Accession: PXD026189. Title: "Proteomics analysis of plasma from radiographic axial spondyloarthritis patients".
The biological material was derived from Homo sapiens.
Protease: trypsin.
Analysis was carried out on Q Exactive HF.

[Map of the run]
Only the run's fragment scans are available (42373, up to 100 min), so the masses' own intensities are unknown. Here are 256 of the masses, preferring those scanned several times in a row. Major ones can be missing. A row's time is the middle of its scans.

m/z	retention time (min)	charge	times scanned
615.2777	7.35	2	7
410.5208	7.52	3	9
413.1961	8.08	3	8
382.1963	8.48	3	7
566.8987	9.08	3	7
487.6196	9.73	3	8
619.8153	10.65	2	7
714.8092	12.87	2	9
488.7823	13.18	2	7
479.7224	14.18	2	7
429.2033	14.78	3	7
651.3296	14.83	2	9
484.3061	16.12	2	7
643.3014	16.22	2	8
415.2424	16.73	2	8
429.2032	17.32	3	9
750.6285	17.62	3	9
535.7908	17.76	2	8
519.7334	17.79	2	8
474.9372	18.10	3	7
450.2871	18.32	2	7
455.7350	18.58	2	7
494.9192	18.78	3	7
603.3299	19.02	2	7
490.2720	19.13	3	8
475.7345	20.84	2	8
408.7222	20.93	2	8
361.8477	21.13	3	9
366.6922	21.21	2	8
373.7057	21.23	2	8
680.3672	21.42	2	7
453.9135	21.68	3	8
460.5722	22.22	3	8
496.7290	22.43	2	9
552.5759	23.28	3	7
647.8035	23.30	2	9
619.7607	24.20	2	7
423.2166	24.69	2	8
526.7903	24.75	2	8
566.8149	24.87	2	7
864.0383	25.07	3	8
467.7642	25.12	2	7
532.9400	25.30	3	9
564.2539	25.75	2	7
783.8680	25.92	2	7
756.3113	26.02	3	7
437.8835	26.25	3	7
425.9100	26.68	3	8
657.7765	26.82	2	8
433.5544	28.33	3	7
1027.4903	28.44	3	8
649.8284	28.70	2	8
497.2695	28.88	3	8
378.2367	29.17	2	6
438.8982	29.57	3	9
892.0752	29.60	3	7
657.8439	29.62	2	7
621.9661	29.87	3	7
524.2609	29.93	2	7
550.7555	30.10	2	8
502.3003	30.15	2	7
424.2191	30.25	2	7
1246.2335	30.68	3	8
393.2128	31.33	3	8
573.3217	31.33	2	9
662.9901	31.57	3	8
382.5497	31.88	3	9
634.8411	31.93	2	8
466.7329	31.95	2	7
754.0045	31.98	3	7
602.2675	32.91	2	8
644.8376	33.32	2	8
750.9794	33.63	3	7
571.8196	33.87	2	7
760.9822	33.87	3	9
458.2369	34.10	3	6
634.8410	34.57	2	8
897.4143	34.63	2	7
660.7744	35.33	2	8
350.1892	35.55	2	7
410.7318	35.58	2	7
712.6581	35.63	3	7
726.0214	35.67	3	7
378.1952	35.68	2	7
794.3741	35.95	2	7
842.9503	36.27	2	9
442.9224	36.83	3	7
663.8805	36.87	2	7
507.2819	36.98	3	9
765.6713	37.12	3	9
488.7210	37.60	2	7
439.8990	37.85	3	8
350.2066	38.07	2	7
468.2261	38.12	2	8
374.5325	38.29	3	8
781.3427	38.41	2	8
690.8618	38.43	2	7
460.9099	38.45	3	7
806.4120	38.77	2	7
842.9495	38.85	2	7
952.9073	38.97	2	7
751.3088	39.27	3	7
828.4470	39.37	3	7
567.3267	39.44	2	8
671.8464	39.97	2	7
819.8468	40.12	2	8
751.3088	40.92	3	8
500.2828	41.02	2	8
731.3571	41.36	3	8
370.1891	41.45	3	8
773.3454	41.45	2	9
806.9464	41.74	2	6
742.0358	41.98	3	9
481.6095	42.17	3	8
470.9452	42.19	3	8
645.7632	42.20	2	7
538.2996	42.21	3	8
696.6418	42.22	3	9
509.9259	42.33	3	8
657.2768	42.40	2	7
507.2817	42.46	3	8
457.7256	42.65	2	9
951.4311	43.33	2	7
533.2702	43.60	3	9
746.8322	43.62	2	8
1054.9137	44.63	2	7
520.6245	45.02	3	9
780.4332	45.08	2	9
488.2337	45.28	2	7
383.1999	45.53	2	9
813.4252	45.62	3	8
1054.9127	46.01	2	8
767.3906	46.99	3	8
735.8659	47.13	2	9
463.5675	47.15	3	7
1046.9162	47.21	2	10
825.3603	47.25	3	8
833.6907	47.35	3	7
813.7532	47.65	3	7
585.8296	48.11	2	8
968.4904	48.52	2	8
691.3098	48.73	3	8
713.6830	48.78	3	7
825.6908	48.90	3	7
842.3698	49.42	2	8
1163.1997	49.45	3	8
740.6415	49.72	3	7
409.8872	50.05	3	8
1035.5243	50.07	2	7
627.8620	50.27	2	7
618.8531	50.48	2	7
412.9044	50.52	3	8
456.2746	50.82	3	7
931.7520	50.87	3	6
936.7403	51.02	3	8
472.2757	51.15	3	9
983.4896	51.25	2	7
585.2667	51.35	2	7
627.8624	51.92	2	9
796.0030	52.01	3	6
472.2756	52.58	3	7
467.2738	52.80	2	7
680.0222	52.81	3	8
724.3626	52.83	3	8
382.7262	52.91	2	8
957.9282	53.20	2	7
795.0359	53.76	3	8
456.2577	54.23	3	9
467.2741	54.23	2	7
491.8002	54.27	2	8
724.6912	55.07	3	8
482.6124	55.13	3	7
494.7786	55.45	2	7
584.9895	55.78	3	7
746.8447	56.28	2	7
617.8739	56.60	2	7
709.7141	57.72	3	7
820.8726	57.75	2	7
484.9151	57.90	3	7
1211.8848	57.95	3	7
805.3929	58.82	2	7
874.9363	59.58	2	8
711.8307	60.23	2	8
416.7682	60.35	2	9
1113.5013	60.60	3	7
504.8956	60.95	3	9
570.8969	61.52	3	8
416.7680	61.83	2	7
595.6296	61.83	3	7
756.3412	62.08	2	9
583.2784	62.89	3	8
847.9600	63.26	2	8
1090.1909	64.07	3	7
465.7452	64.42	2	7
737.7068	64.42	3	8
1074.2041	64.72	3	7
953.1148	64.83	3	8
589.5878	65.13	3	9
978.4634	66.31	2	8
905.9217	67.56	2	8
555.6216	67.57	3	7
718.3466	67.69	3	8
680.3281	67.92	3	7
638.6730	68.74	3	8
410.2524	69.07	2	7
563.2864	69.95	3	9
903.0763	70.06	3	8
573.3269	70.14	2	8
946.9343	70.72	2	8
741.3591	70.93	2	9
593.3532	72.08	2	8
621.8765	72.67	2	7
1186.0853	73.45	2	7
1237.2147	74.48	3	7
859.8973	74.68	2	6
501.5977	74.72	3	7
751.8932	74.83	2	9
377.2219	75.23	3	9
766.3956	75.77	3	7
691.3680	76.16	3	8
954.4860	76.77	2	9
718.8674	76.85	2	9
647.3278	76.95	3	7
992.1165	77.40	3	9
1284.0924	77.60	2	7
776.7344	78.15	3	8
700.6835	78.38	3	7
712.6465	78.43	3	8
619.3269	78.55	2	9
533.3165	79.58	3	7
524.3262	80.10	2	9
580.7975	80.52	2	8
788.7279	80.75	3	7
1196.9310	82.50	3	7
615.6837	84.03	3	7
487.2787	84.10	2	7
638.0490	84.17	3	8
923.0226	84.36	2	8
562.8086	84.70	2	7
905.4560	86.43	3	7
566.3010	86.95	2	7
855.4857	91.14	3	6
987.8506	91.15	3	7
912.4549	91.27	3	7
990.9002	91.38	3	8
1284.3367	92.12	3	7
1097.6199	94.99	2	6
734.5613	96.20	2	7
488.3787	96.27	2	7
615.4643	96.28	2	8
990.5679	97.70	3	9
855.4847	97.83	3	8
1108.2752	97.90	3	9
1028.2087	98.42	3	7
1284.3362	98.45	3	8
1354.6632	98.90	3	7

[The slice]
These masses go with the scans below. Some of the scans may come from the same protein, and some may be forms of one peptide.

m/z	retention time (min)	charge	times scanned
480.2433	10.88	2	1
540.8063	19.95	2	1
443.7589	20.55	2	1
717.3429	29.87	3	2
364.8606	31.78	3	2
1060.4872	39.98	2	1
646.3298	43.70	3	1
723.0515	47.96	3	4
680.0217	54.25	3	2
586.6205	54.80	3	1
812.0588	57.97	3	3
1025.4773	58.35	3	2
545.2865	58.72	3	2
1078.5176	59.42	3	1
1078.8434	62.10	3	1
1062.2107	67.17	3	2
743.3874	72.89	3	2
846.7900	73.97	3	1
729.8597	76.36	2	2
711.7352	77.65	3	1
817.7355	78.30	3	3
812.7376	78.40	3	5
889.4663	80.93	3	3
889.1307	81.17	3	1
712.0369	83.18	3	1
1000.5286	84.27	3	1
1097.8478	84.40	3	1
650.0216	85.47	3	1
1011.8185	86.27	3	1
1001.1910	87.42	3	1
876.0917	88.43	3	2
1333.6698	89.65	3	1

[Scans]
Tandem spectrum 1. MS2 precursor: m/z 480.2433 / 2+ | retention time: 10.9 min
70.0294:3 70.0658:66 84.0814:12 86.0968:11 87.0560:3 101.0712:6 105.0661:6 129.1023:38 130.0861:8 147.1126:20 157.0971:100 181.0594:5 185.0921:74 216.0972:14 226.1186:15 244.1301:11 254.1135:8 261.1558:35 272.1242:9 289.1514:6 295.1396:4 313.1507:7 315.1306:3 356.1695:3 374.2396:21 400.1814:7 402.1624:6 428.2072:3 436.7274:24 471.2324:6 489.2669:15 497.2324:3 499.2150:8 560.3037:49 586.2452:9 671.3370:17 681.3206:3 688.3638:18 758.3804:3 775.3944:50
ID: SPSQADINK
Confidence: 0.99
Source protein: Apolipoprotein B-100 (APOB, P04114)
Matched peaks: 70.0658: immonium P; 84.0814: immonium K-NH3; 86.0968: immonium L/I; 87.0560: immonium N; 101.0712: immonium Q; 129.1023: y1-H2O; 130.0861: y1-NH3; 147.1126: y1; 157.0971: a2; 185.0921: b2; 216.0972: int(SQ); 244.1301: a3; 254.1135: b3-H2O; 261.1558: y2; 272.1242: b3; 295.1396: int(PSQ-H2O); 313.1507: int(PSQ); 315.1306: int(QAD); 374.2396: y3; 400.1814: b4; 402.1624: int(SQAD); 436.7274: y8(2+); 489.2669: y4; 499.2150: int(PSQAD); 560.3037: y5; 586.2452: b6; 671.3370: y6-NH3; 681.3206: b7-H2O; 688.3638: y6; 775.3944: y7

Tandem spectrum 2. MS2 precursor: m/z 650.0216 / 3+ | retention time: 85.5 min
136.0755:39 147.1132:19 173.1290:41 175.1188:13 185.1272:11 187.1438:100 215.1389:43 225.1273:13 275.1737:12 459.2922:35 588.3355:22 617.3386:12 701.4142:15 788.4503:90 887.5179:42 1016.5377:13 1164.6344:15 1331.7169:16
ID: TILGTMPAFEVSLQ(deam)ALQK
Confidence: 0.98
Source protein: Apolipoprotein B-100 (APOB, P04114)
Matched peaks: 147.1132: y1; 185.1272: int(AL); 187.1438: a2; 215.1389: b2; 275.1737: y2; 459.2922: y4; 588.3355: y5; 617.3386: b6; 701.4142: y6; 788.4503: y7; 887.5179: y8; 1331.7169: y12

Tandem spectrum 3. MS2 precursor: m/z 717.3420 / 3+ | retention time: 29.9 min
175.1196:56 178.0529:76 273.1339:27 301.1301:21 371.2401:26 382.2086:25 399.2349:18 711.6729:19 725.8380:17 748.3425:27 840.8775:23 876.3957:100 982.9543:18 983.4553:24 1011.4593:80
ID: KGNVATEISTERDLGQ(deam)C(cam)DR
Confidence: 0.35
Could also be: none of these, 0.65
Source protein: Apolipoprotein B-100 (APOB, P04114), if the peptide is right
Matched peaks: 175.1196: y1; 371.2401: a4; 382.2086: b4-NH3; 399.2349: b4; 711.6729: p-NH3(3+); 725.8380: y12(2+); 840.8775: y14(2+); 876.3957: y15(2+); 982.9543: y17(2+); 983.4553: y17(2+) isotope; 1011.4593: y18(2+)

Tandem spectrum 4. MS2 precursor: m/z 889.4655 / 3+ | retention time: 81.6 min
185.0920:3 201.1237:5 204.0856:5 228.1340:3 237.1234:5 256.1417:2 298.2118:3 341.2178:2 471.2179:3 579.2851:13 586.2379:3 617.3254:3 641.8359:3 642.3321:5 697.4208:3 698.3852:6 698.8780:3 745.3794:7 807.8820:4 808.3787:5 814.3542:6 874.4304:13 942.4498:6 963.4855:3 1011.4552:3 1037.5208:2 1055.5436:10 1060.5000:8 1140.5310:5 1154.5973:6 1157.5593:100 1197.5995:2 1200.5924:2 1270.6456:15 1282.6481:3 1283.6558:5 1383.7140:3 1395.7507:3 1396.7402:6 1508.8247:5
ID: SPSQADIN(deam)KIVQILPWEQNEQVK via the M+1 peak
Confidence: 0.90
Source protein: Apolipoprotein B-100 (APOB, P04114)
Matched peaks: 185.0920: b2; 228.1340: int(VQ); 341.2178: int(IVQ); 471.2179: b5; 579.2851: y9(2+); 586.2379: b6; 617.3254: y5; 641.8359: b12(2+); 642.3321: b12(2+) isotope; 698.3852: b13(2+); 745.3794: y6; 814.3542: b8; 874.4304: y7; 942.4498: b9; 1037.5208: b10-H2O; 1055.5436: b10; 1060.5000: y8; 1140.5310: y9-NH3; 1154.5973: b11; 1157.5593: y9; 1270.6456: y10; 1282.6481: b12; 1283.6558: b12 isotope; 1383.7140: y11; 1395.7507: b13; 1508.8247: b14

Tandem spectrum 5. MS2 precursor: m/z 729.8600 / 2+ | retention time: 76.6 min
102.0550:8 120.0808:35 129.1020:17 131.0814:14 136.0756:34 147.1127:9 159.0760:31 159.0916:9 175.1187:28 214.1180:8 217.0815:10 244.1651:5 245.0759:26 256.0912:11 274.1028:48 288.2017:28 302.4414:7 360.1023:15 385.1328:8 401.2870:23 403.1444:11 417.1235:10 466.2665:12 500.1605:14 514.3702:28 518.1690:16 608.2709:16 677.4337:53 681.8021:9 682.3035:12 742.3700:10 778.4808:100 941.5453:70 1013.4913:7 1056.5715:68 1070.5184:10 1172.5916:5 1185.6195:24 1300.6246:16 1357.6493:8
ID: TGDEDYTYLILR
Confidence: 0.99
Source protein: Apolipoprotein B-100 (APOB, P04114)
Matched peaks: 102.0550: immonium E; 131.0814: a2; 136.0756: immonium Y; 159.0760: b2; 175.1187: y1; 217.0815: int(DE-CO); 245.0759: int(DE); 256.0912: b3-H2O; 274.1028: b3; 288.2017: y2; 360.1023: int(DED); 385.1328: b4-H2O; 401.2870: y3; 403.1444: b4; 417.1235: int(GDED); 500.1605: b5-H2O; 514.3702: y4; 518.1690: b5; 677.4337: y5; 778.4808: y6; 941.5453: y7; 1056.5715: y8; 1185.6195: y9; 1357.6493: y11

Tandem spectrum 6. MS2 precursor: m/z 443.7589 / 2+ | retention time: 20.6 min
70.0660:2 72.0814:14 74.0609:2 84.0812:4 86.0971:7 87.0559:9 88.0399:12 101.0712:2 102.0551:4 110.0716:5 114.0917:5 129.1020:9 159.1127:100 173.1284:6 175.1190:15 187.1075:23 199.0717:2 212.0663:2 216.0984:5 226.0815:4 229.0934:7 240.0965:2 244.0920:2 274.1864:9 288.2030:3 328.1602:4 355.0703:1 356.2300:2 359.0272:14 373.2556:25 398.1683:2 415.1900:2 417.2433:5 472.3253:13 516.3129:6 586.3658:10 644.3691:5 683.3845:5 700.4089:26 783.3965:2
ID: SVNNVVVR
Confidence: 0.99
Source protein: Attractin (ATRN, O75882)
Matched peaks: 72.0814: immonium V; 87.0559: immonium N; 159.1127: a2; 175.1190: y1; 187.1075: b2; 229.0934: int(NN); 274.1864: y2; 328.1602: int(VNN); 356.2300: y3-NH3; 373.2556: y3; 398.1683: b4-NH3; 415.1900: b4; 472.3253: y4; 586.3658: y5; 683.3845: y6-NH3; 700.4089: y6

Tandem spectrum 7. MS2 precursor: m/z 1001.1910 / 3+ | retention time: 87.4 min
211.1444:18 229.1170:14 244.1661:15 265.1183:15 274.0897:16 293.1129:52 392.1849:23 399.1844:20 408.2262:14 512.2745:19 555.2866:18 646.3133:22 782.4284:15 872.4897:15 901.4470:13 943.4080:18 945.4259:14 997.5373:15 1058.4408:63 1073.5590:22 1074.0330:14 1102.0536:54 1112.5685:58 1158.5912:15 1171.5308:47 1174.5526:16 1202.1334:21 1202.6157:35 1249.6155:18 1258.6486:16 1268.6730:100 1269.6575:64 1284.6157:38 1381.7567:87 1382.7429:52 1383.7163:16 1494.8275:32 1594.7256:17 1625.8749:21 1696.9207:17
ID: AALTELSLGSAYQAMILGVDSKNIFNFK
Confidence: 0.99
Source protein: Apolipoprotein B-100 (APOB, P04114)
Matched peaks: 408.2262: y3; 555.2866: y4; 782.4284: y6; 997.5373: y8; 1073.5590: y19(2+); 1102.0536: y20(2+); 1112.5685: y9; 1158.5912: y21(2+); 1202.1334: y22(2+); 1258.6486: y23(2+); 1268.6730: y11; 1381.7567: y12; 1494.8275: y13; 1625.8749: y14; 1696.9207: y15

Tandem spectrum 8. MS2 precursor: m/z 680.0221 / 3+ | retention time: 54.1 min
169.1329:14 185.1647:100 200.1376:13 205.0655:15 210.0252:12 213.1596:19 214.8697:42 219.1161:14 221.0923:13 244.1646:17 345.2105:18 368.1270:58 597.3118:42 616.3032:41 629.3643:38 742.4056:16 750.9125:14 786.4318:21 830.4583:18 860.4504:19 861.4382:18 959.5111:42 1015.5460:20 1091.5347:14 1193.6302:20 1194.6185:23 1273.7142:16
ID: YGM(ox)VAQVTQTLKLEDTPK
Confidence: 0.90
Source protein: Apolipoprotein B-100 (APOB, P04114)
Matched peaks: 221.0923: b2; 244.1646: y2; 345.2105: y3; 368.1270: b3; 742.4056: y13-NH3(2+); 750.9125: y13(2+); 786.4318: y14(2+); 830.4583: y7; 1273.7142: y11

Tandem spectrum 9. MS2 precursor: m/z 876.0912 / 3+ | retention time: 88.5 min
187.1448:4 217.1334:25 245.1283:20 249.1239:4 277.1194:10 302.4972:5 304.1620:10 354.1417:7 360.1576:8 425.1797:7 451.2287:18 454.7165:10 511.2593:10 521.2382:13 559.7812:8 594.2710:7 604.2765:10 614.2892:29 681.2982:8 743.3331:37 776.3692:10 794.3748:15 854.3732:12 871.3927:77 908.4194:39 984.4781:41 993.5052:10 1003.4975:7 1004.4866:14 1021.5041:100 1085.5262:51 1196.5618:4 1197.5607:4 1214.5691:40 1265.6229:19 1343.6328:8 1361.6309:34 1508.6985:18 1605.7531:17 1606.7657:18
ID: NQDVHSINLPFFETLQEYFER
Confidence: 0.99
Source protein: Apolipoprotein B-100 (APOB, P04114)
Matched peaks: 217.1334: int(PF-CO); 245.1283: int(PF); 249.1239: int(FE-CO); 277.1194: int(FE); 304.1620: y2; 451.2287: y3; 454.7165: b8(2+); 511.2593: b9(2+); 521.2382: int(PFFE); 559.7812: b10(2+); 594.2710: b5; 614.2892: y4; 681.2982: b6; 743.3331: y5; 776.3692: b7-H2O; 794.3748: b7; 854.3732: y6-NH3; 871.3927: y6; 908.4194: b8; 984.4781: y7; 993.5052: a9; 1003.4975: b9-H2O; 1004.4866: b9-NH3; 1021.5041: b9; 1085.5262: y8; 1196.5618: y9-H2O; 1197.5607: y9-H2O isotope; 1214.5691: y9; 1265.6229: b11; 1343.6328: y10-H2O; 1361.6309: y10; 1508.6985: y11; 1605.7531: y12; 1606.7657: y12 isotope

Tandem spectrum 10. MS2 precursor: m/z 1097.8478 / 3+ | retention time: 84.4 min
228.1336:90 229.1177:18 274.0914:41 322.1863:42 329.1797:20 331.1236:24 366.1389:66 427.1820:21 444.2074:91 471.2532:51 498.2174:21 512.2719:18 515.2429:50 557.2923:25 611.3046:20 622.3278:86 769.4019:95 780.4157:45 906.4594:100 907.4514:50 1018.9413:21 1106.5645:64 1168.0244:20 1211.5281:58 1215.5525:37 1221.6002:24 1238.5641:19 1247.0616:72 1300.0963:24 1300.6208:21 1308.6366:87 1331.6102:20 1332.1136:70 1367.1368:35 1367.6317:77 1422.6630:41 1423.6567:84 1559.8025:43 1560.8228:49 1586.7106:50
ID: LNTDIAGLASAIDM(ox)STNYN(deam)SDSLHFSNVFR via the M+1 peak
Confidence: 0.90
Source protein: Apolipoprotein B-100 (APOB, P04114)
Matched peaks: 228.1336: b2; 229.1177: int(DI); 322.1863: y2; 329.1797: b3; 331.1236: int(NTD); 427.1820: b4-NH3; 444.2074: b4; 557.2923: b5; 611.3046: y10(2+); 622.3278: y5; 769.4019: y6; 780.4157: b8-H2O; 906.4594: y7; 1106.5645: y9; 1168.0244: y20(2+); 1211.5281: y21(2+); 1221.6002: y10; 1238.5641: y22-NH3(2+); 1247.0616: y22(2+); 1300.0963: y24-CH4SO(2+); 1308.6366: y11; 1332.1136: y24(2+); 1367.6317: y25(2+); 1423.6567: y12; 1586.7106: y13

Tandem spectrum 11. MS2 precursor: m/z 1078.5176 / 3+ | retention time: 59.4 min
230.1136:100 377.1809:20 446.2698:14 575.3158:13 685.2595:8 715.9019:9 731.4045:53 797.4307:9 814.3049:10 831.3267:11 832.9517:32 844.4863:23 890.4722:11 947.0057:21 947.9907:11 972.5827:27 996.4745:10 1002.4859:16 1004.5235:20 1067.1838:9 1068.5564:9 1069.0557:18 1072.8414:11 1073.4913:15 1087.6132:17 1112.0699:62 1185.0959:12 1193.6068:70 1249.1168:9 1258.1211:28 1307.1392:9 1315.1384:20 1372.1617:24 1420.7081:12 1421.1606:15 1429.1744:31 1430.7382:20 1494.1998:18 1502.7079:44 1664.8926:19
ID: TQFNNNEYSQDLDAYNTKDKIGVELTGR
Confidence: 0.99
Source protein: Apolipoprotein B-100 (APOB, P04114)
Matched peaks: 230.1136: b2; 377.1809: b3; 446.2698: y4; 575.3158: y5; 715.9019: y13(2+); 731.4045: y7; 797.4307: y14(2+); 831.3267: b7-NH3; 832.9517: y15(2+); 844.4863: y8; 890.4722: y16(2+); 947.0057: y17(2+); 972.5827: y9; 1004.5235: y18(2+); 1068.5564: y19(2+); 1069.0557: y19(2+) isotope; 1072.8414: p-NH3(3+); 1087.6132: y10; 1112.0699: y20(2+); 1185.0959: y21-NH3(2+); 1193.6068: y21(2+); 1249.1168: y22-H2O(2+); 1258.1211: y22(2+); 1315.1384: y23(2+); 1372.1617: y24(2+); 1429.1744: y25(2+); 1494.1998: y26-NH3(2+); 1502.7079: y26(2+); 1664.8926: y15

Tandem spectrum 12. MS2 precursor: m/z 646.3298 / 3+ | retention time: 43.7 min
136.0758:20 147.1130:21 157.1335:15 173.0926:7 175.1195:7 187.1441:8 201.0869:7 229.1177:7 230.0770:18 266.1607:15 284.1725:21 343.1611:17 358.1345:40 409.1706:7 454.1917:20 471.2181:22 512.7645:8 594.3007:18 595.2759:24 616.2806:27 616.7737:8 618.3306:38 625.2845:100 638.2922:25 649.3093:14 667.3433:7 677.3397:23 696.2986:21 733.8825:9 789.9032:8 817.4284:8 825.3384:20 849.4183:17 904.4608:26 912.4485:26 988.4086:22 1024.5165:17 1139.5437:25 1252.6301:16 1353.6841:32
ID: IN(deam)NQLTLDSNTKYFHK
Confidence: 0.98
Source protein: Apolipoprotein B-100 (APOB, P04114)
Matched peaks: 136.0758: immonium Y; 147.1130: y1; 229.1177: b2; 266.1607: y2-H2O; 284.1725: y2; 343.1611: b3; 358.1345: int(N(deam)NQ); 454.1917: b4-NH3; 471.2181: b4; 512.7645: y8(2+); 594.3007: y4; 667.3433: b6-H2O; 677.3397: y11(2+); 733.8825: y12(2+); 912.4485: y15(2+); 1024.5165: y8; 1139.5437: y9; 1252.6301: y10; 1353.6841: y11

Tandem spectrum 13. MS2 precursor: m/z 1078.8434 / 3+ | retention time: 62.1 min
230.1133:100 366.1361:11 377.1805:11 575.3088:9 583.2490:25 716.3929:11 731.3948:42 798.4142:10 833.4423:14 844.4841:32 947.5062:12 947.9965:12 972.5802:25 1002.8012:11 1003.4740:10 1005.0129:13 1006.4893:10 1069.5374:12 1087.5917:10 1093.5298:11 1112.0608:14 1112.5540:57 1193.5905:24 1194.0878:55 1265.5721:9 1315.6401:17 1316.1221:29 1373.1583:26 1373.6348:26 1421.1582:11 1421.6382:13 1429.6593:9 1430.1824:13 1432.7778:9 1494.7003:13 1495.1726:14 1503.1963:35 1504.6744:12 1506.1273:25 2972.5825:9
Against scan 11, this peptide measures about 0.98 Da heavier. Shared peaks include that scan's b2, b3, y5, y7, y8, y9 and y10. Moved by the same mass, divided by the ion's charge: scan 11's y13(2+) to 716.3929, y15(2+) to 833.4423, y17(2+) to 947.5062, y18(2+) to 1005.0129, y20(2+) to 1112.5540.
ID: TQFNNNEYSQDLDAYN(deam)TKDKIGVELTGR
Confidence: 0.95
Source protein: Apolipoprotein B-100 (APOB, P04114)
Matched peaks: 230.1133: b2; 377.1805: b3; 575.3088: y5; 716.3929: y13(2+); 731.3948: y7; 833.4423: y15(2+); 844.4841: y8; 947.5062: y17(2+); 972.5802: y9; 1005.0129: y18(2+); 1087.5917: y10; 1112.5540: y20(2+); 1194.0878: y21(2+); 1315.6401: y23(2+); 1421.1582: y25-NH3(2+); 1429.6593: y25(2+); 1494.7003: y26-NH3(2+); 1503.1963: y26(2+)

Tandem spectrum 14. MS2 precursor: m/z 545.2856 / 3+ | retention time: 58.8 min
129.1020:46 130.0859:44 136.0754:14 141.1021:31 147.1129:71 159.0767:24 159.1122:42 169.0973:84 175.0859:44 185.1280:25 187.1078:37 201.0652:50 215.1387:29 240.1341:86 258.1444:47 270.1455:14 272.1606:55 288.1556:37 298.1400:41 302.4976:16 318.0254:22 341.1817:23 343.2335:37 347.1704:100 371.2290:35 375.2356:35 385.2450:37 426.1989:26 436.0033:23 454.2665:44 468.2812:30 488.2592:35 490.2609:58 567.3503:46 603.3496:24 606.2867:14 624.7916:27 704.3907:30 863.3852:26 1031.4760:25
ID: VSALLTPAEQTGTW(diox)K
Confidence: 0.40
Could also be: none of these, 0.60
Source protein: Apolipoprotein B-100 (APOB, P04114), if the peptide is right
Matched peaks: 129.1020: y1-H2O; 130.0859: y1-NH3; 147.1129: y1; 159.1122: a2; 169.0973: b2-H2O; 187.1078: b2; 240.1341: b3-H2O; 258.1444: b3; 270.1455: int(TPA); 272.1606: int(SAL); 298.1400: int(PAE); 343.2335: a4; 347.1704: y2-H2O; 371.2290: b4; 385.2450: int(SALL); 426.1989: int(PAEQ); 567.3503: b6-H2O; 606.2867: y5-H2O; 863.3852: y7-H2O; 1031.4760: y9-H2O

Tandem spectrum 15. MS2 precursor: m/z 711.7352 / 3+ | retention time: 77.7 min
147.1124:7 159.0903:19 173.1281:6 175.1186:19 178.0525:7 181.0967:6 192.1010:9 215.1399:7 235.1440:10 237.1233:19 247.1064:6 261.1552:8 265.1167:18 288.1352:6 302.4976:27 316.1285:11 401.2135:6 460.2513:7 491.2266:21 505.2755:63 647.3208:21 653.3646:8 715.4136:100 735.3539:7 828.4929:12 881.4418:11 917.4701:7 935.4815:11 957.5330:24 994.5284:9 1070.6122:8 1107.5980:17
ID: YTLNKN(deam)SLKIEIPLPFGGK
Confidence: 0.55
Could also be: YTLN(deam)KNSLKIEIPLPFGGK, 0.40
Source protein: Apolipoprotein B-100 (APOB, P04114)
Matched peaks for the leading candidate: 147.1124: y1; 215.1399: int(TL); 237.1233: a2; 247.1064: b2-H2O; 261.1552: y3; 265.1167: b2; 505.2755: y5; 653.3646: b11(2+); 715.4136: y7; 735.3539: b6; 828.4929: y8; 917.4701: b8-H2O; 935.4815: b8; 957.5330: y9; 1070.6122: y10

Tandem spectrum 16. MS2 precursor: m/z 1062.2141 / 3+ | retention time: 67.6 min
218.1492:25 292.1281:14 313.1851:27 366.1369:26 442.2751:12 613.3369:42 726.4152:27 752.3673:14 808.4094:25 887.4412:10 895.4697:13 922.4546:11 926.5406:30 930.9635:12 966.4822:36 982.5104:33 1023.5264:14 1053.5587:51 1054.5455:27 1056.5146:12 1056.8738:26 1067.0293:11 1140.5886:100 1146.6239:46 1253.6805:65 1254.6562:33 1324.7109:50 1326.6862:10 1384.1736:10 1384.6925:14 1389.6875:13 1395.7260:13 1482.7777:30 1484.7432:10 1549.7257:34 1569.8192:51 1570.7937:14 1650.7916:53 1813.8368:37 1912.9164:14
ID: GAYQNNEIKHIYAISSAALSASYKADTVAK
Confidence: 0.90
Source protein: Apolipoprotein B-100 (APOB, P04114)
Matched peaks: 218.1492: y2; 292.1281: b3; 808.4094: b14(2+); 922.4546: b17-NH3(2+); 930.9635: b17(2+); 966.4822: b18(2+); 982.5104: y9; 1053.5587: y10; 1140.5886: y11; 1253.6805: y12; 1324.7109: y13; 1326.6862: b25(2+); 1384.1736: b26(2+); 1395.7260: y14; 1482.7777: y15; 1484.7432: b13-H2O; 1569.8192: y16

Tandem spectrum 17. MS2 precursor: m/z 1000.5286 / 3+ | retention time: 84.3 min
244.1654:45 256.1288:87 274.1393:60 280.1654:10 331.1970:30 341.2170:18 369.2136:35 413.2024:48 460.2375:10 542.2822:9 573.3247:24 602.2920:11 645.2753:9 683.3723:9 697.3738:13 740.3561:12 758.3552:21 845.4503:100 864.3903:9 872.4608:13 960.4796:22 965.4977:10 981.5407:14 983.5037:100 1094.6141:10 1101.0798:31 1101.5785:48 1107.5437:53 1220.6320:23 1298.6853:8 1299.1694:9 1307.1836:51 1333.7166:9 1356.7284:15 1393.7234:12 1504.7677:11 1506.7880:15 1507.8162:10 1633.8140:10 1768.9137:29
ID: SVSLPSLDPASAKIEGNLIFDPNNYLPK
Confidence: 0.90
Source protein: Apolipoprotein B-100 (APOB, P04114)
Matched peaks: 244.1654: y2; 256.1288: b3-H2O; 274.1393: b3; 341.2170: int(NLI); 369.2136: b4-H2O; 413.2024: int(PSLD); 602.2920: int(PNNYL); 845.4503: y7; 960.4796: y8; 1101.0798: y20(2+); 1101.5785: y20(2+) isotope; 1107.5437: y9; 1220.6320: y10; 1298.6853: y24-NH3(2+); 1307.1836: y24(2+); 1333.7166: y11; 1504.7677: y13; 1633.8140: y14

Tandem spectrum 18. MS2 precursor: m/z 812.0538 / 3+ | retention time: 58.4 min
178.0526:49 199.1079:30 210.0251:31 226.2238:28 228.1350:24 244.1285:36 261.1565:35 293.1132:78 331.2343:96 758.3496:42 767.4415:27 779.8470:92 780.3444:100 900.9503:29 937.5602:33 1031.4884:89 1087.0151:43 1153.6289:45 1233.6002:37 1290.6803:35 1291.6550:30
ID: SGVQM(ox)NTN(deam)FFHESGLEAHVALK via the M+1 peak
Confidence: 0.85
Could also be: none of these, 0.15
Source protein: Apolipoprotein B-100 (APOB, P04114)
Matched peaks: 228.1350: int(VQ); 244.1285: b3; 331.2343: y3; 767.4415: y7; 900.9503: y16(2+); 1031.4884: y18(2+); 1087.0151: y19-NH3(2+); 1153.6289: y11; 1290.6803: y12

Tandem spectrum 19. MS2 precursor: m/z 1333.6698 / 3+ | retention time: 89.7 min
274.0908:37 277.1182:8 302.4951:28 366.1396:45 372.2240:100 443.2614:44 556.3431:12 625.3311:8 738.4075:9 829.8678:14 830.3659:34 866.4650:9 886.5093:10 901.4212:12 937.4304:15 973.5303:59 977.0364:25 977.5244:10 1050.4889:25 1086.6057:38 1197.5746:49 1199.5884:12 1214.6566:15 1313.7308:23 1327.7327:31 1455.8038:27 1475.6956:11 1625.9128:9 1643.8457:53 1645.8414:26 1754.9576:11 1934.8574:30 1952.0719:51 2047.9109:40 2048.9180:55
ID: NDFFLHYIFM(ox)ENAFELPTGAGLQLQISSSGVIAPGAK
Confidence: 0.90
Source protein: Apolipoprotein B-100 (APOB, P04114)
Matched peaks: 277.1182: int(FE); 372.2240: y4; 443.2614: y5; 556.3431: y6; 829.8678: b13(2+); 886.5093: y10; 937.4304: b7; 973.5303: y11; 1050.4889: b8; 1086.6057: y12; 1197.5746: b9; 1214.6566: y13; 1327.7327: y14; 1455.8038: y15; 1625.9128: y17; 1934.8574: b15; 1952.0719: y21; 2047.9109: b16; 2048.9180: b16 isotope

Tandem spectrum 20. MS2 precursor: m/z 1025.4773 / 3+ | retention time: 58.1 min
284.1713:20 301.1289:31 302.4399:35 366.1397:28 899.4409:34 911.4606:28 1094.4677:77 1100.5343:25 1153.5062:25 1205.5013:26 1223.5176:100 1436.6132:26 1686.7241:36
ID: YHM(ox)KADSVVDLLSYNVQ(deam)GSGETTYDHK
Confidence: 0.50
Could also be: none of these, 0.50
Source protein: Apolipoprotein B-100 (APOB, P04114), if the peptide is right
Matched peaks: 284.1713: y2; 301.1289: b2; 1094.4677: y10; 1205.5013: y11-H2O; 1223.5176: y11; 1436.6132: y13; 1686.7241: y15

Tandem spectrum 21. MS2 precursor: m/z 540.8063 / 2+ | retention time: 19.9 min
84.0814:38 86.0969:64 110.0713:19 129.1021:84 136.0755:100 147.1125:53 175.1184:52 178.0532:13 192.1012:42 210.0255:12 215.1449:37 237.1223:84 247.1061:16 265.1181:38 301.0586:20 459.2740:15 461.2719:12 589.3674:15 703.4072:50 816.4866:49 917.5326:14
ID: YTLNKNSLK
Confidence: 0.99
Source protein: Apolipoprotein B-100 (APOB, P04114)
Matched peaks: 84.0814: immonium K-NH3; 86.0969: immonium L/I; 129.1021: y1-H2O; 136.0755: immonium Y; 147.1125: y1; 237.1223: a2; 247.1061: b2-H2O; 265.1181: b2; 459.2740: y8(2+); 461.2719: y4; 589.3674: y5; 703.4072: y6; 816.4866: y7; 917.5326: y8

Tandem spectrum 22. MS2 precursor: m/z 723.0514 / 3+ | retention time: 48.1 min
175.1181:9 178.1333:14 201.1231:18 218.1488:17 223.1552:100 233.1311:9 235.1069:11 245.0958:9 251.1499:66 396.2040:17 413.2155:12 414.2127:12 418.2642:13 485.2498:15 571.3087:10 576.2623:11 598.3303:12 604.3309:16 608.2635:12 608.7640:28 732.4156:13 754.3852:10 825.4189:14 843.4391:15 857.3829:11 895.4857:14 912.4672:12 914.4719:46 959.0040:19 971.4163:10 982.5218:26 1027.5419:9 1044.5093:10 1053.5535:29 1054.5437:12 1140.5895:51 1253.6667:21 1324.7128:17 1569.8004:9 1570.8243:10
Against scan 16, this peptide measures about 1017.49 Da lighter. The peaks in common include that scan's y2, y9, y10, y11, y12, y13 and y16.
ID: HIYAISSAALSASYKADTVAK
Confidence: 0.99
Source protein: Apolipoprotein B-100 (APOB, P04114)
Matched peaks: 201.1231: y2-NH3; 218.1488: y2; 223.1552: a2; 235.1069: int(YA); 251.1499: b2; 396.2040: b3-H2O; 413.2155: b8-H2O(2+); 414.2127: b3; 418.2642: y4; 485.2498: b4; 598.3303: b5; 604.3309: y6; 732.4156: y7; 754.3852: b7-H2O; 825.4189: b8-H2O; 843.4391: b8; 895.4857: y8; 914.4719: b9; 959.0040: y19(2+); 982.5218: y9; 1027.5419: b10; 1053.5535: y10; 1140.5895: y11; 1253.6667: y12; 1324.7128: y13; 1569.8004: y16

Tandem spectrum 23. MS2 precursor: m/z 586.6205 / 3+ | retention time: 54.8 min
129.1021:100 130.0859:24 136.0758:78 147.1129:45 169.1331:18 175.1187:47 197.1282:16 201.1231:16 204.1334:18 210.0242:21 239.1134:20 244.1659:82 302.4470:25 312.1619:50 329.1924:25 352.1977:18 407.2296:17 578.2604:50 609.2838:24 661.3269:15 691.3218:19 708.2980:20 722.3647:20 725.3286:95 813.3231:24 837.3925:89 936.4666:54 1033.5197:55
ID: KM(ox)TSNFPVDLSDYPK
Confidence: 0.99
Source protein: Apolipoprotein B-100 (APOB, P04114)
Matched peaks: 129.1021: y1-H2O; 130.0859: y1-NH3; 136.0758: immonium Y; 147.1129: y1; 169.1331: int(PV-CO); 197.1282: int(PV); 201.1231: int(LS); 244.1659: y2; 407.2296: y3; 578.2604: b5; 609.2838: y5; 661.3269: b6-CH4SO; 708.2980: b6-NH3; 722.3647: y6; 725.3286: b6; 837.3925: y7; 936.4666: y8; 1033.5197: y9

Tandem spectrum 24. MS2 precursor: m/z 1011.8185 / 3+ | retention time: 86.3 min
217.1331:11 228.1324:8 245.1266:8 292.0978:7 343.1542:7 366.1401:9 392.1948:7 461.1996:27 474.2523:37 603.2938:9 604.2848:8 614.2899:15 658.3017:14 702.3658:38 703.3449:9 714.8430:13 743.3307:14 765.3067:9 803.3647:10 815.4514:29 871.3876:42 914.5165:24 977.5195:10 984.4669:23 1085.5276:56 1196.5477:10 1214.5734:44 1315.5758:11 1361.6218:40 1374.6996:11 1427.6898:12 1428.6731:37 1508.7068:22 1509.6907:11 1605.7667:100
ID: YDKNQ(deam)DVHSINLPFFETLQEYFER
Confidence: 0.45
Could also be: YDKN(deam)QDVHSINLPFFETLQEYFER, 0.35; none of these, 0.20
Source protein: Apolipoprotein B-100 (APOB, P04114), if the peptide is right
Matched peaks for the leading candidate: 217.1331: int(PF-CO); 228.1324: int(IN); 245.1266: int(PF); 392.1948: int(PFF); 614.2899: y4; 658.3017: b11(2+); 714.8430: b12(2+); 743.3307: y5; 765.3067: b6; 871.3876: y6; 984.4669: y7; 1085.5276: y8; 1196.5477: y9-H2O; 1214.5734: y9; 1315.5758: b11; 1361.6218: y10; 1428.6731: b12; 1508.7068: y11; 1605.7667: y12

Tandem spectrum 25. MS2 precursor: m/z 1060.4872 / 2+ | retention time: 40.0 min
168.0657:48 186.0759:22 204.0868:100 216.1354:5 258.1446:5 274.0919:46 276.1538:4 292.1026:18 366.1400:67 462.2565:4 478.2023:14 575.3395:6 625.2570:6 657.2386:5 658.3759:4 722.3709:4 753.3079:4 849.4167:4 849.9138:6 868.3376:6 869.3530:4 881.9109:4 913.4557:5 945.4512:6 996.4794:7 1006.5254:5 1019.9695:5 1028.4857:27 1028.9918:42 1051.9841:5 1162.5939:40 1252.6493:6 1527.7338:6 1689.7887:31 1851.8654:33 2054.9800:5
ID: DDKHEQDM(ox)VNGIM(ox)LSVEK
Confidence: 0.90
Source protein: Apolipoprotein B-100 (APOB, P04114)
Matched peaks: 258.1446: y2-H2O; 276.1538: y2; 462.2565: y4; 478.2023: b4-H2O; 575.3395: y5; 625.2570: b5; 658.3759: y6-CH4SO; 722.3709: y6; 753.3079: b6; 868.3376: b7; 913.4557: y16-CH4SO(2+); 945.4512: y16(2+); 1006.5254: y9; 1028.4857: p-CH4SO(2+); 1028.9918: p-CH4SO(2+) isotope; 1051.9841: p-NH3(2+); 1252.6493: y11

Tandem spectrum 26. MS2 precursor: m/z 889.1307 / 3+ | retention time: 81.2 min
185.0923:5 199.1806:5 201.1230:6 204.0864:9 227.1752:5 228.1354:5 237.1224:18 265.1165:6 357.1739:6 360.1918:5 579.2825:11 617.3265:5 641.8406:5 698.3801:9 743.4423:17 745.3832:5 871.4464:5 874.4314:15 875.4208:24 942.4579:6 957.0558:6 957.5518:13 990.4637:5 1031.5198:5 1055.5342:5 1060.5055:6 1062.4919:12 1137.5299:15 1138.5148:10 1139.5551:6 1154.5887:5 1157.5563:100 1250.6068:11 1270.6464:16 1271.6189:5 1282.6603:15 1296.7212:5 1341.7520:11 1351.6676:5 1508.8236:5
ID: SPSQ(deam)ADINKIVQILPWEQNEQVK
Confidence: 0.50
Could also be: SPSQADIN(deam)KIVQILPWEQNEQVK, 0.40
Source protein: Apolipoprotein B-100 (APOB, P04114)
Matched peaks for the leading candidate: 185.0923: b2; 199.1806: int(IL-CO); 227.1752: int(IL); 228.1354: int(IN); 357.1739: int(EQV); 579.2825: y9(2+); 617.3265: y5; 641.8406: b12(2+); 698.3801: b13(2+); 745.3832: y6; 874.4314: y7; 942.4579: b9; 1055.5342: b10; 1060.5055: y8; 1139.5551: y9-H2O; 1154.5887: b11; 1157.5563: y9; 1270.6464: y10; 1282.6603: b12; 1508.8236: b14

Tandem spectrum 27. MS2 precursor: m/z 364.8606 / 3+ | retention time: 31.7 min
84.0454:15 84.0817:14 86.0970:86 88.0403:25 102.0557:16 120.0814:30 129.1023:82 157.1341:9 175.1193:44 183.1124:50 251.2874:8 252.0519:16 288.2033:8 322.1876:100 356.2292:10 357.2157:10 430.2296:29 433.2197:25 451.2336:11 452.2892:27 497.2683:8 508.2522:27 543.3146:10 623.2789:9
ID: EVKIDGQ(deam)FR
Confidence: 0.98
Source protein: Apolipoprotein B-100 (APOB, P04114)
Matched peaks: 84.0454: immonium E-H2O; 84.0817: immonium K-NH3; 86.0970: immonium L/I; 88.0403: immonium D; 102.0557: a1; 120.0814: immonium F; 175.1193: y1; 322.1876: y2; 357.2157: b3; 433.2197: y3-H2O; 451.2336: y3; 452.2892: b4-H2O; 508.2522: y4; 623.2789: y5

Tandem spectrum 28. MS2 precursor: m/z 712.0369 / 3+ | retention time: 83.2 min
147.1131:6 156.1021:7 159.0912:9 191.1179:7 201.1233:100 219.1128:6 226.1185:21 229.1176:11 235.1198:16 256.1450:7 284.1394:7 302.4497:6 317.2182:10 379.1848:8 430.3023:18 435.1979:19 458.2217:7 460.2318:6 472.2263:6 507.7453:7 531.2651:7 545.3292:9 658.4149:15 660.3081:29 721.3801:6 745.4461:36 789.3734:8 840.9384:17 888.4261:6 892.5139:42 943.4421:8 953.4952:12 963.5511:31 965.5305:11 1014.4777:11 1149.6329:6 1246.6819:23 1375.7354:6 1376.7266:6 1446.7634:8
ID: DIPQPHAEPWAFSLDLGLK
Confidence: 0.99
Source protein: Sex hormone-binding globulin (SHBG, P04278)
Matched peaks: 147.1131: y1; 159.0912: immonium W; 191.1179: int(AF-CO); 201.1233: a2; 219.1128: int(AF); 226.1185: int(PQ); 229.1176: b2; 235.1198: int(PH); 256.1450: int(PW-CO); 284.1394: int(PW); 317.2182: y3; 430.3023: y4; 435.1979: int(PHAE); 460.2318: int(PQPH); 531.2651: int(PQPHA); 545.3292: y5; 658.4149: y6; 660.3081: int(PQPHAE); 745.4461: y7; 840.9384: y15(2+); 888.4261: b8; 892.5139: y8; 953.4952: y17(2+); 963.5511: y9; 1149.6329: y10; 1246.6819: y11; 1375.7354: y12; 1446.7634: y13

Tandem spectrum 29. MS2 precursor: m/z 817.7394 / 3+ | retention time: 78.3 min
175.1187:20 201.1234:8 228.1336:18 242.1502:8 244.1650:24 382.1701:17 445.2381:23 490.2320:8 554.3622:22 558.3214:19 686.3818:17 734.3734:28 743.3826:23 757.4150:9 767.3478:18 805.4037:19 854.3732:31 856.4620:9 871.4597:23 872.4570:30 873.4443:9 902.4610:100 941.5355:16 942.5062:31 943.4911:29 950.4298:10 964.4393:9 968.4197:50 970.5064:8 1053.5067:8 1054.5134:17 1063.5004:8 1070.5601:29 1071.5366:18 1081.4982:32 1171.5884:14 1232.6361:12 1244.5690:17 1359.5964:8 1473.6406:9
ID: GESKLEVLN(deam)FDFQ(deam)ANAQLSNPK
Confidence: 0.35
Could also be: GESKLEVLN(deam)FDFQAN(deam)AQLSNPK, 0.20; GESKLEVLNFDFQAN(deam)AQLSNPK via the M+1 peak, 0.15; GESKLEVLNFDFQ(deam)AN(deam)AQLSNPK, 0.10; none of these, 0.20
Source protein: Apolipoprotein B-100 (APOB, P04114), if the peptide is right
Matched peaks for the leading candidate: 244.1650: y2; 445.2381: y4; 558.3214: y5; 686.3818: y6; 743.3826: b7; 757.4150: y7; 856.4620: b8; 871.4597: y8; 942.5062: y9; 1054.5134: y10-NH3; 1071.5366: y10

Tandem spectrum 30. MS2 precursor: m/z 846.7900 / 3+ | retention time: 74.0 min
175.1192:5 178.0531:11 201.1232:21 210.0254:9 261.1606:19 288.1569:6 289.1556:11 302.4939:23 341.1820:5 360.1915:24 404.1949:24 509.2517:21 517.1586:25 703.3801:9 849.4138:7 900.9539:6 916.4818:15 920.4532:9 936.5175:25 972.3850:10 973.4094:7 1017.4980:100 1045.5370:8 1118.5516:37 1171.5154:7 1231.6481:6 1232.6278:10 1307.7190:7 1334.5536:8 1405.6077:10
ID: SISAALEHKVSALLTPAEQTGTWK
Confidence: 0.90
Source protein: Apolipoprotein B-100 (APOB, P04114)
Matched peaks: 201.1232: b2; 288.1569: b3; 341.1820: b4-H2O; 509.2517: y9(2+); 849.4138: y7; 920.4532: y8; 1017.4980: y9; 1118.5516: y10; 1231.6481: y11; 1307.7190: b13

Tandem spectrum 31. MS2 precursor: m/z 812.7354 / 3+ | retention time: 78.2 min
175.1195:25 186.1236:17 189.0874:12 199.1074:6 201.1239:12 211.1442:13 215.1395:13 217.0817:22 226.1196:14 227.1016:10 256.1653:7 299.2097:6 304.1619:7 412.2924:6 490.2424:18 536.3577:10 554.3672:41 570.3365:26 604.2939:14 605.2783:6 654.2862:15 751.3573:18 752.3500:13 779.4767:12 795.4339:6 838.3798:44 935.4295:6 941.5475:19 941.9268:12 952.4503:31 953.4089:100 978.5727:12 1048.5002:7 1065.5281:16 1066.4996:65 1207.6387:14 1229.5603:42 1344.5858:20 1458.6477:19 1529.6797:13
ID: AALGKLPQQANDYLN(deam)SFNWER
Confidence: 0.98
Source protein: Apolipoprotein B-100 (APOB, P04114)
Matched peaks: 175.1195: y1; 186.1236: int(GK); 211.1442: int(LP); 226.1196: int(PQ); 256.1653: b3; 299.2097: int(LGK); 304.1619: y2; 412.2924: int(LGKL); 490.2424: y3; 536.3577: b6-H2O; 554.3672: b6; 604.2939: y4; 654.2862: int(PQQAND); 751.3573: y5; 779.4767: b8; 838.3798: y6; 941.9268: y15(2+); 953.4089: y7; 978.5727: b10; 1048.5002: y8-H2O; 1066.4996: y8; 1207.6387: b12; 1229.5603: y9; 1344.5858: y10; 1458.6477: y11; 1529.6797: y12

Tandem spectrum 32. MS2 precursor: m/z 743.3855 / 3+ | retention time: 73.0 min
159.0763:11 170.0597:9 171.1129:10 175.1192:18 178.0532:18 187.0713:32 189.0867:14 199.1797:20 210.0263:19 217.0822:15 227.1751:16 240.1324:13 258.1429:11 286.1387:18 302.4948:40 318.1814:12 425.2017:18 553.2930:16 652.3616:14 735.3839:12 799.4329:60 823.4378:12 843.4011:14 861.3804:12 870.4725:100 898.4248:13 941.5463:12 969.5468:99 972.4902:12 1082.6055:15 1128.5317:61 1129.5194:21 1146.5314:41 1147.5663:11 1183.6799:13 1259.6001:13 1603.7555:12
ID: DAVEKPQ(deam)EFTIVAFVKYDK
Confidence: 0.90
Source protein: Apolipoprotein B-100 (APOB, P04114)
Matched peaks: 159.0763: a2; 171.1129: int(AV); 187.0713: b2; 258.1429: a3; 286.1387: b3; 318.1814: int(VAF); 425.2017: y3; 553.2930: y4; 652.3616: y5; 799.4329: y6; 870.4725: y7; 898.4248: b8; 969.5468: y8; 1082.6055: y9; 1128.5317: b10-H2O; 1129.5194: b10-NH3; 1146.5314: b10; 1183.6799: y10; 1259.6001: b11

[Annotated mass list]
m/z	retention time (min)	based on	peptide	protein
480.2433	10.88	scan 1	SPSQADINK	APOB
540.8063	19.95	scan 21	YTLNKNSLK	APOB
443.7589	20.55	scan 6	SVNNVVVR	ATRN
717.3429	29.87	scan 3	KGNVATEISTERDLGQ(deam)C(cam)DR (only a guess)	APOB, if the peptide is right
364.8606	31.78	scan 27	EVKIDGQ(deam)FR	APOB
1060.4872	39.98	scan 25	DDKHEQDM(ox)VNGIM(ox)LSVEK	APOB
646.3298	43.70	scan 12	IN(deam)NQLTLDSNTKYFHK	APOB
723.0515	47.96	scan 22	HIYAISSAALSASYKADTVAK	APOB
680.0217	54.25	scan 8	YGM(ox)VAQVTQTLKLEDTPK	APOB
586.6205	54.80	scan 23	KM(ox)TSNFPVDLSDYPK	APOB
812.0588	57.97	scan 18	SGVQM(ox)NTN(deam)FFHESGLEAHVALK via the M+1 peak	APOB
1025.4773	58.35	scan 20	YHM(ox)KADSVVDLLSYNVQ(deam)GSGETTYDHK (uncertain)	APOB, if the peptide is right
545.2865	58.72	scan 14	VSALLTPAEQTGTW(diox)K (only a guess)	APOB, if the peptide is right
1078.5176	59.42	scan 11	TQFNNNEYSQDLDAYNTKDKIGVELTGR	APOB
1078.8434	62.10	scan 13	TQFNNNEYSQDLDAYN(deam)TKDKIGVELTGR	APOB
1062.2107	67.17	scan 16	GAYQNNEIKHIYAISSAALSASYKADTVAK	APOB
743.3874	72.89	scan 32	DAVEKPQ(deam)EFTIVAFVKYDK	APOB
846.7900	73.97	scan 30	SISAALEHKVSALLTPAEQTGTWK	APOB
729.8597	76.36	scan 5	TGDEDYTYLILR	APOB
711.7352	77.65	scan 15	YTLNKN(deam)SLKIEIPLPFGGK (site uncertain)	APOB
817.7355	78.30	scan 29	GESKLEVLN(deam)FDFQ(deam)ANAQLSNPK (only a guess)	APOB, if the peptide is right
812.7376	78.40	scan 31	AALGKLPQQANDYLN(deam)SFNWER	APOB
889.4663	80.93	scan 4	SPSQADIN(deam)KIVQILPWEQNEQVK via the M+1 peak	APOB
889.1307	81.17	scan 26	SPSQ(deam)ADINKIVQILPWEQNEQVK (site uncertain)	APOB
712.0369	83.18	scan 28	DIPQPHAEPWAFSLDLGLK	SHBG
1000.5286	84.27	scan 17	SVSLPSLDPASAKIEGNLIFDPNNYLPK	APOB
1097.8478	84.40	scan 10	LNTDIAGLASAIDM(ox)STNYN(deam)SDSLHFSNVFR via the M+1 peak	APOB
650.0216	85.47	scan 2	TILGTMPAFEVSLQ(deam)ALQK	APOB
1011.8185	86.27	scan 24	YDKNQ(deam)DVHSINLPFFETLQEYFER (only a guess)	APOB, if the peptide is right
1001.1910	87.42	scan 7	AALTELSLGSAYQAMILGVDSKNIFNFK	APOB
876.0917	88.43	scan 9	NQDVHSINLPFFETLQEYFER	APOB
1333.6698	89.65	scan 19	NDFFLHYIFM(ox)ENAFELPTGAGLQLQISSSGVIAPGAK	APOB

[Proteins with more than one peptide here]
- Scans 1, 2, 4, 5, 7, 8, 9, 10, 11, 12, 13, 15, 16, 17, 18, 19, 21, 22, 23, 25, 26, 27, 30, 31 and 32: 23 peptides of Apolipoprotein B-100 (APOB, P04114). These scans cover residues 276-293, 479-490, 568-590, 642-669, 743-760, 823-859, 897-918, 1188-1202, 1287-1305, 1483-1491, 1703-1730, 1829-1858, 1868-1897, 1959-1982, 1985-2012, 2044-2083, 2113-2133, 2592-2609 and 2877-2892 of its 4563 residues. Scans 3, 14, 20, 24 and 29 may belong here too.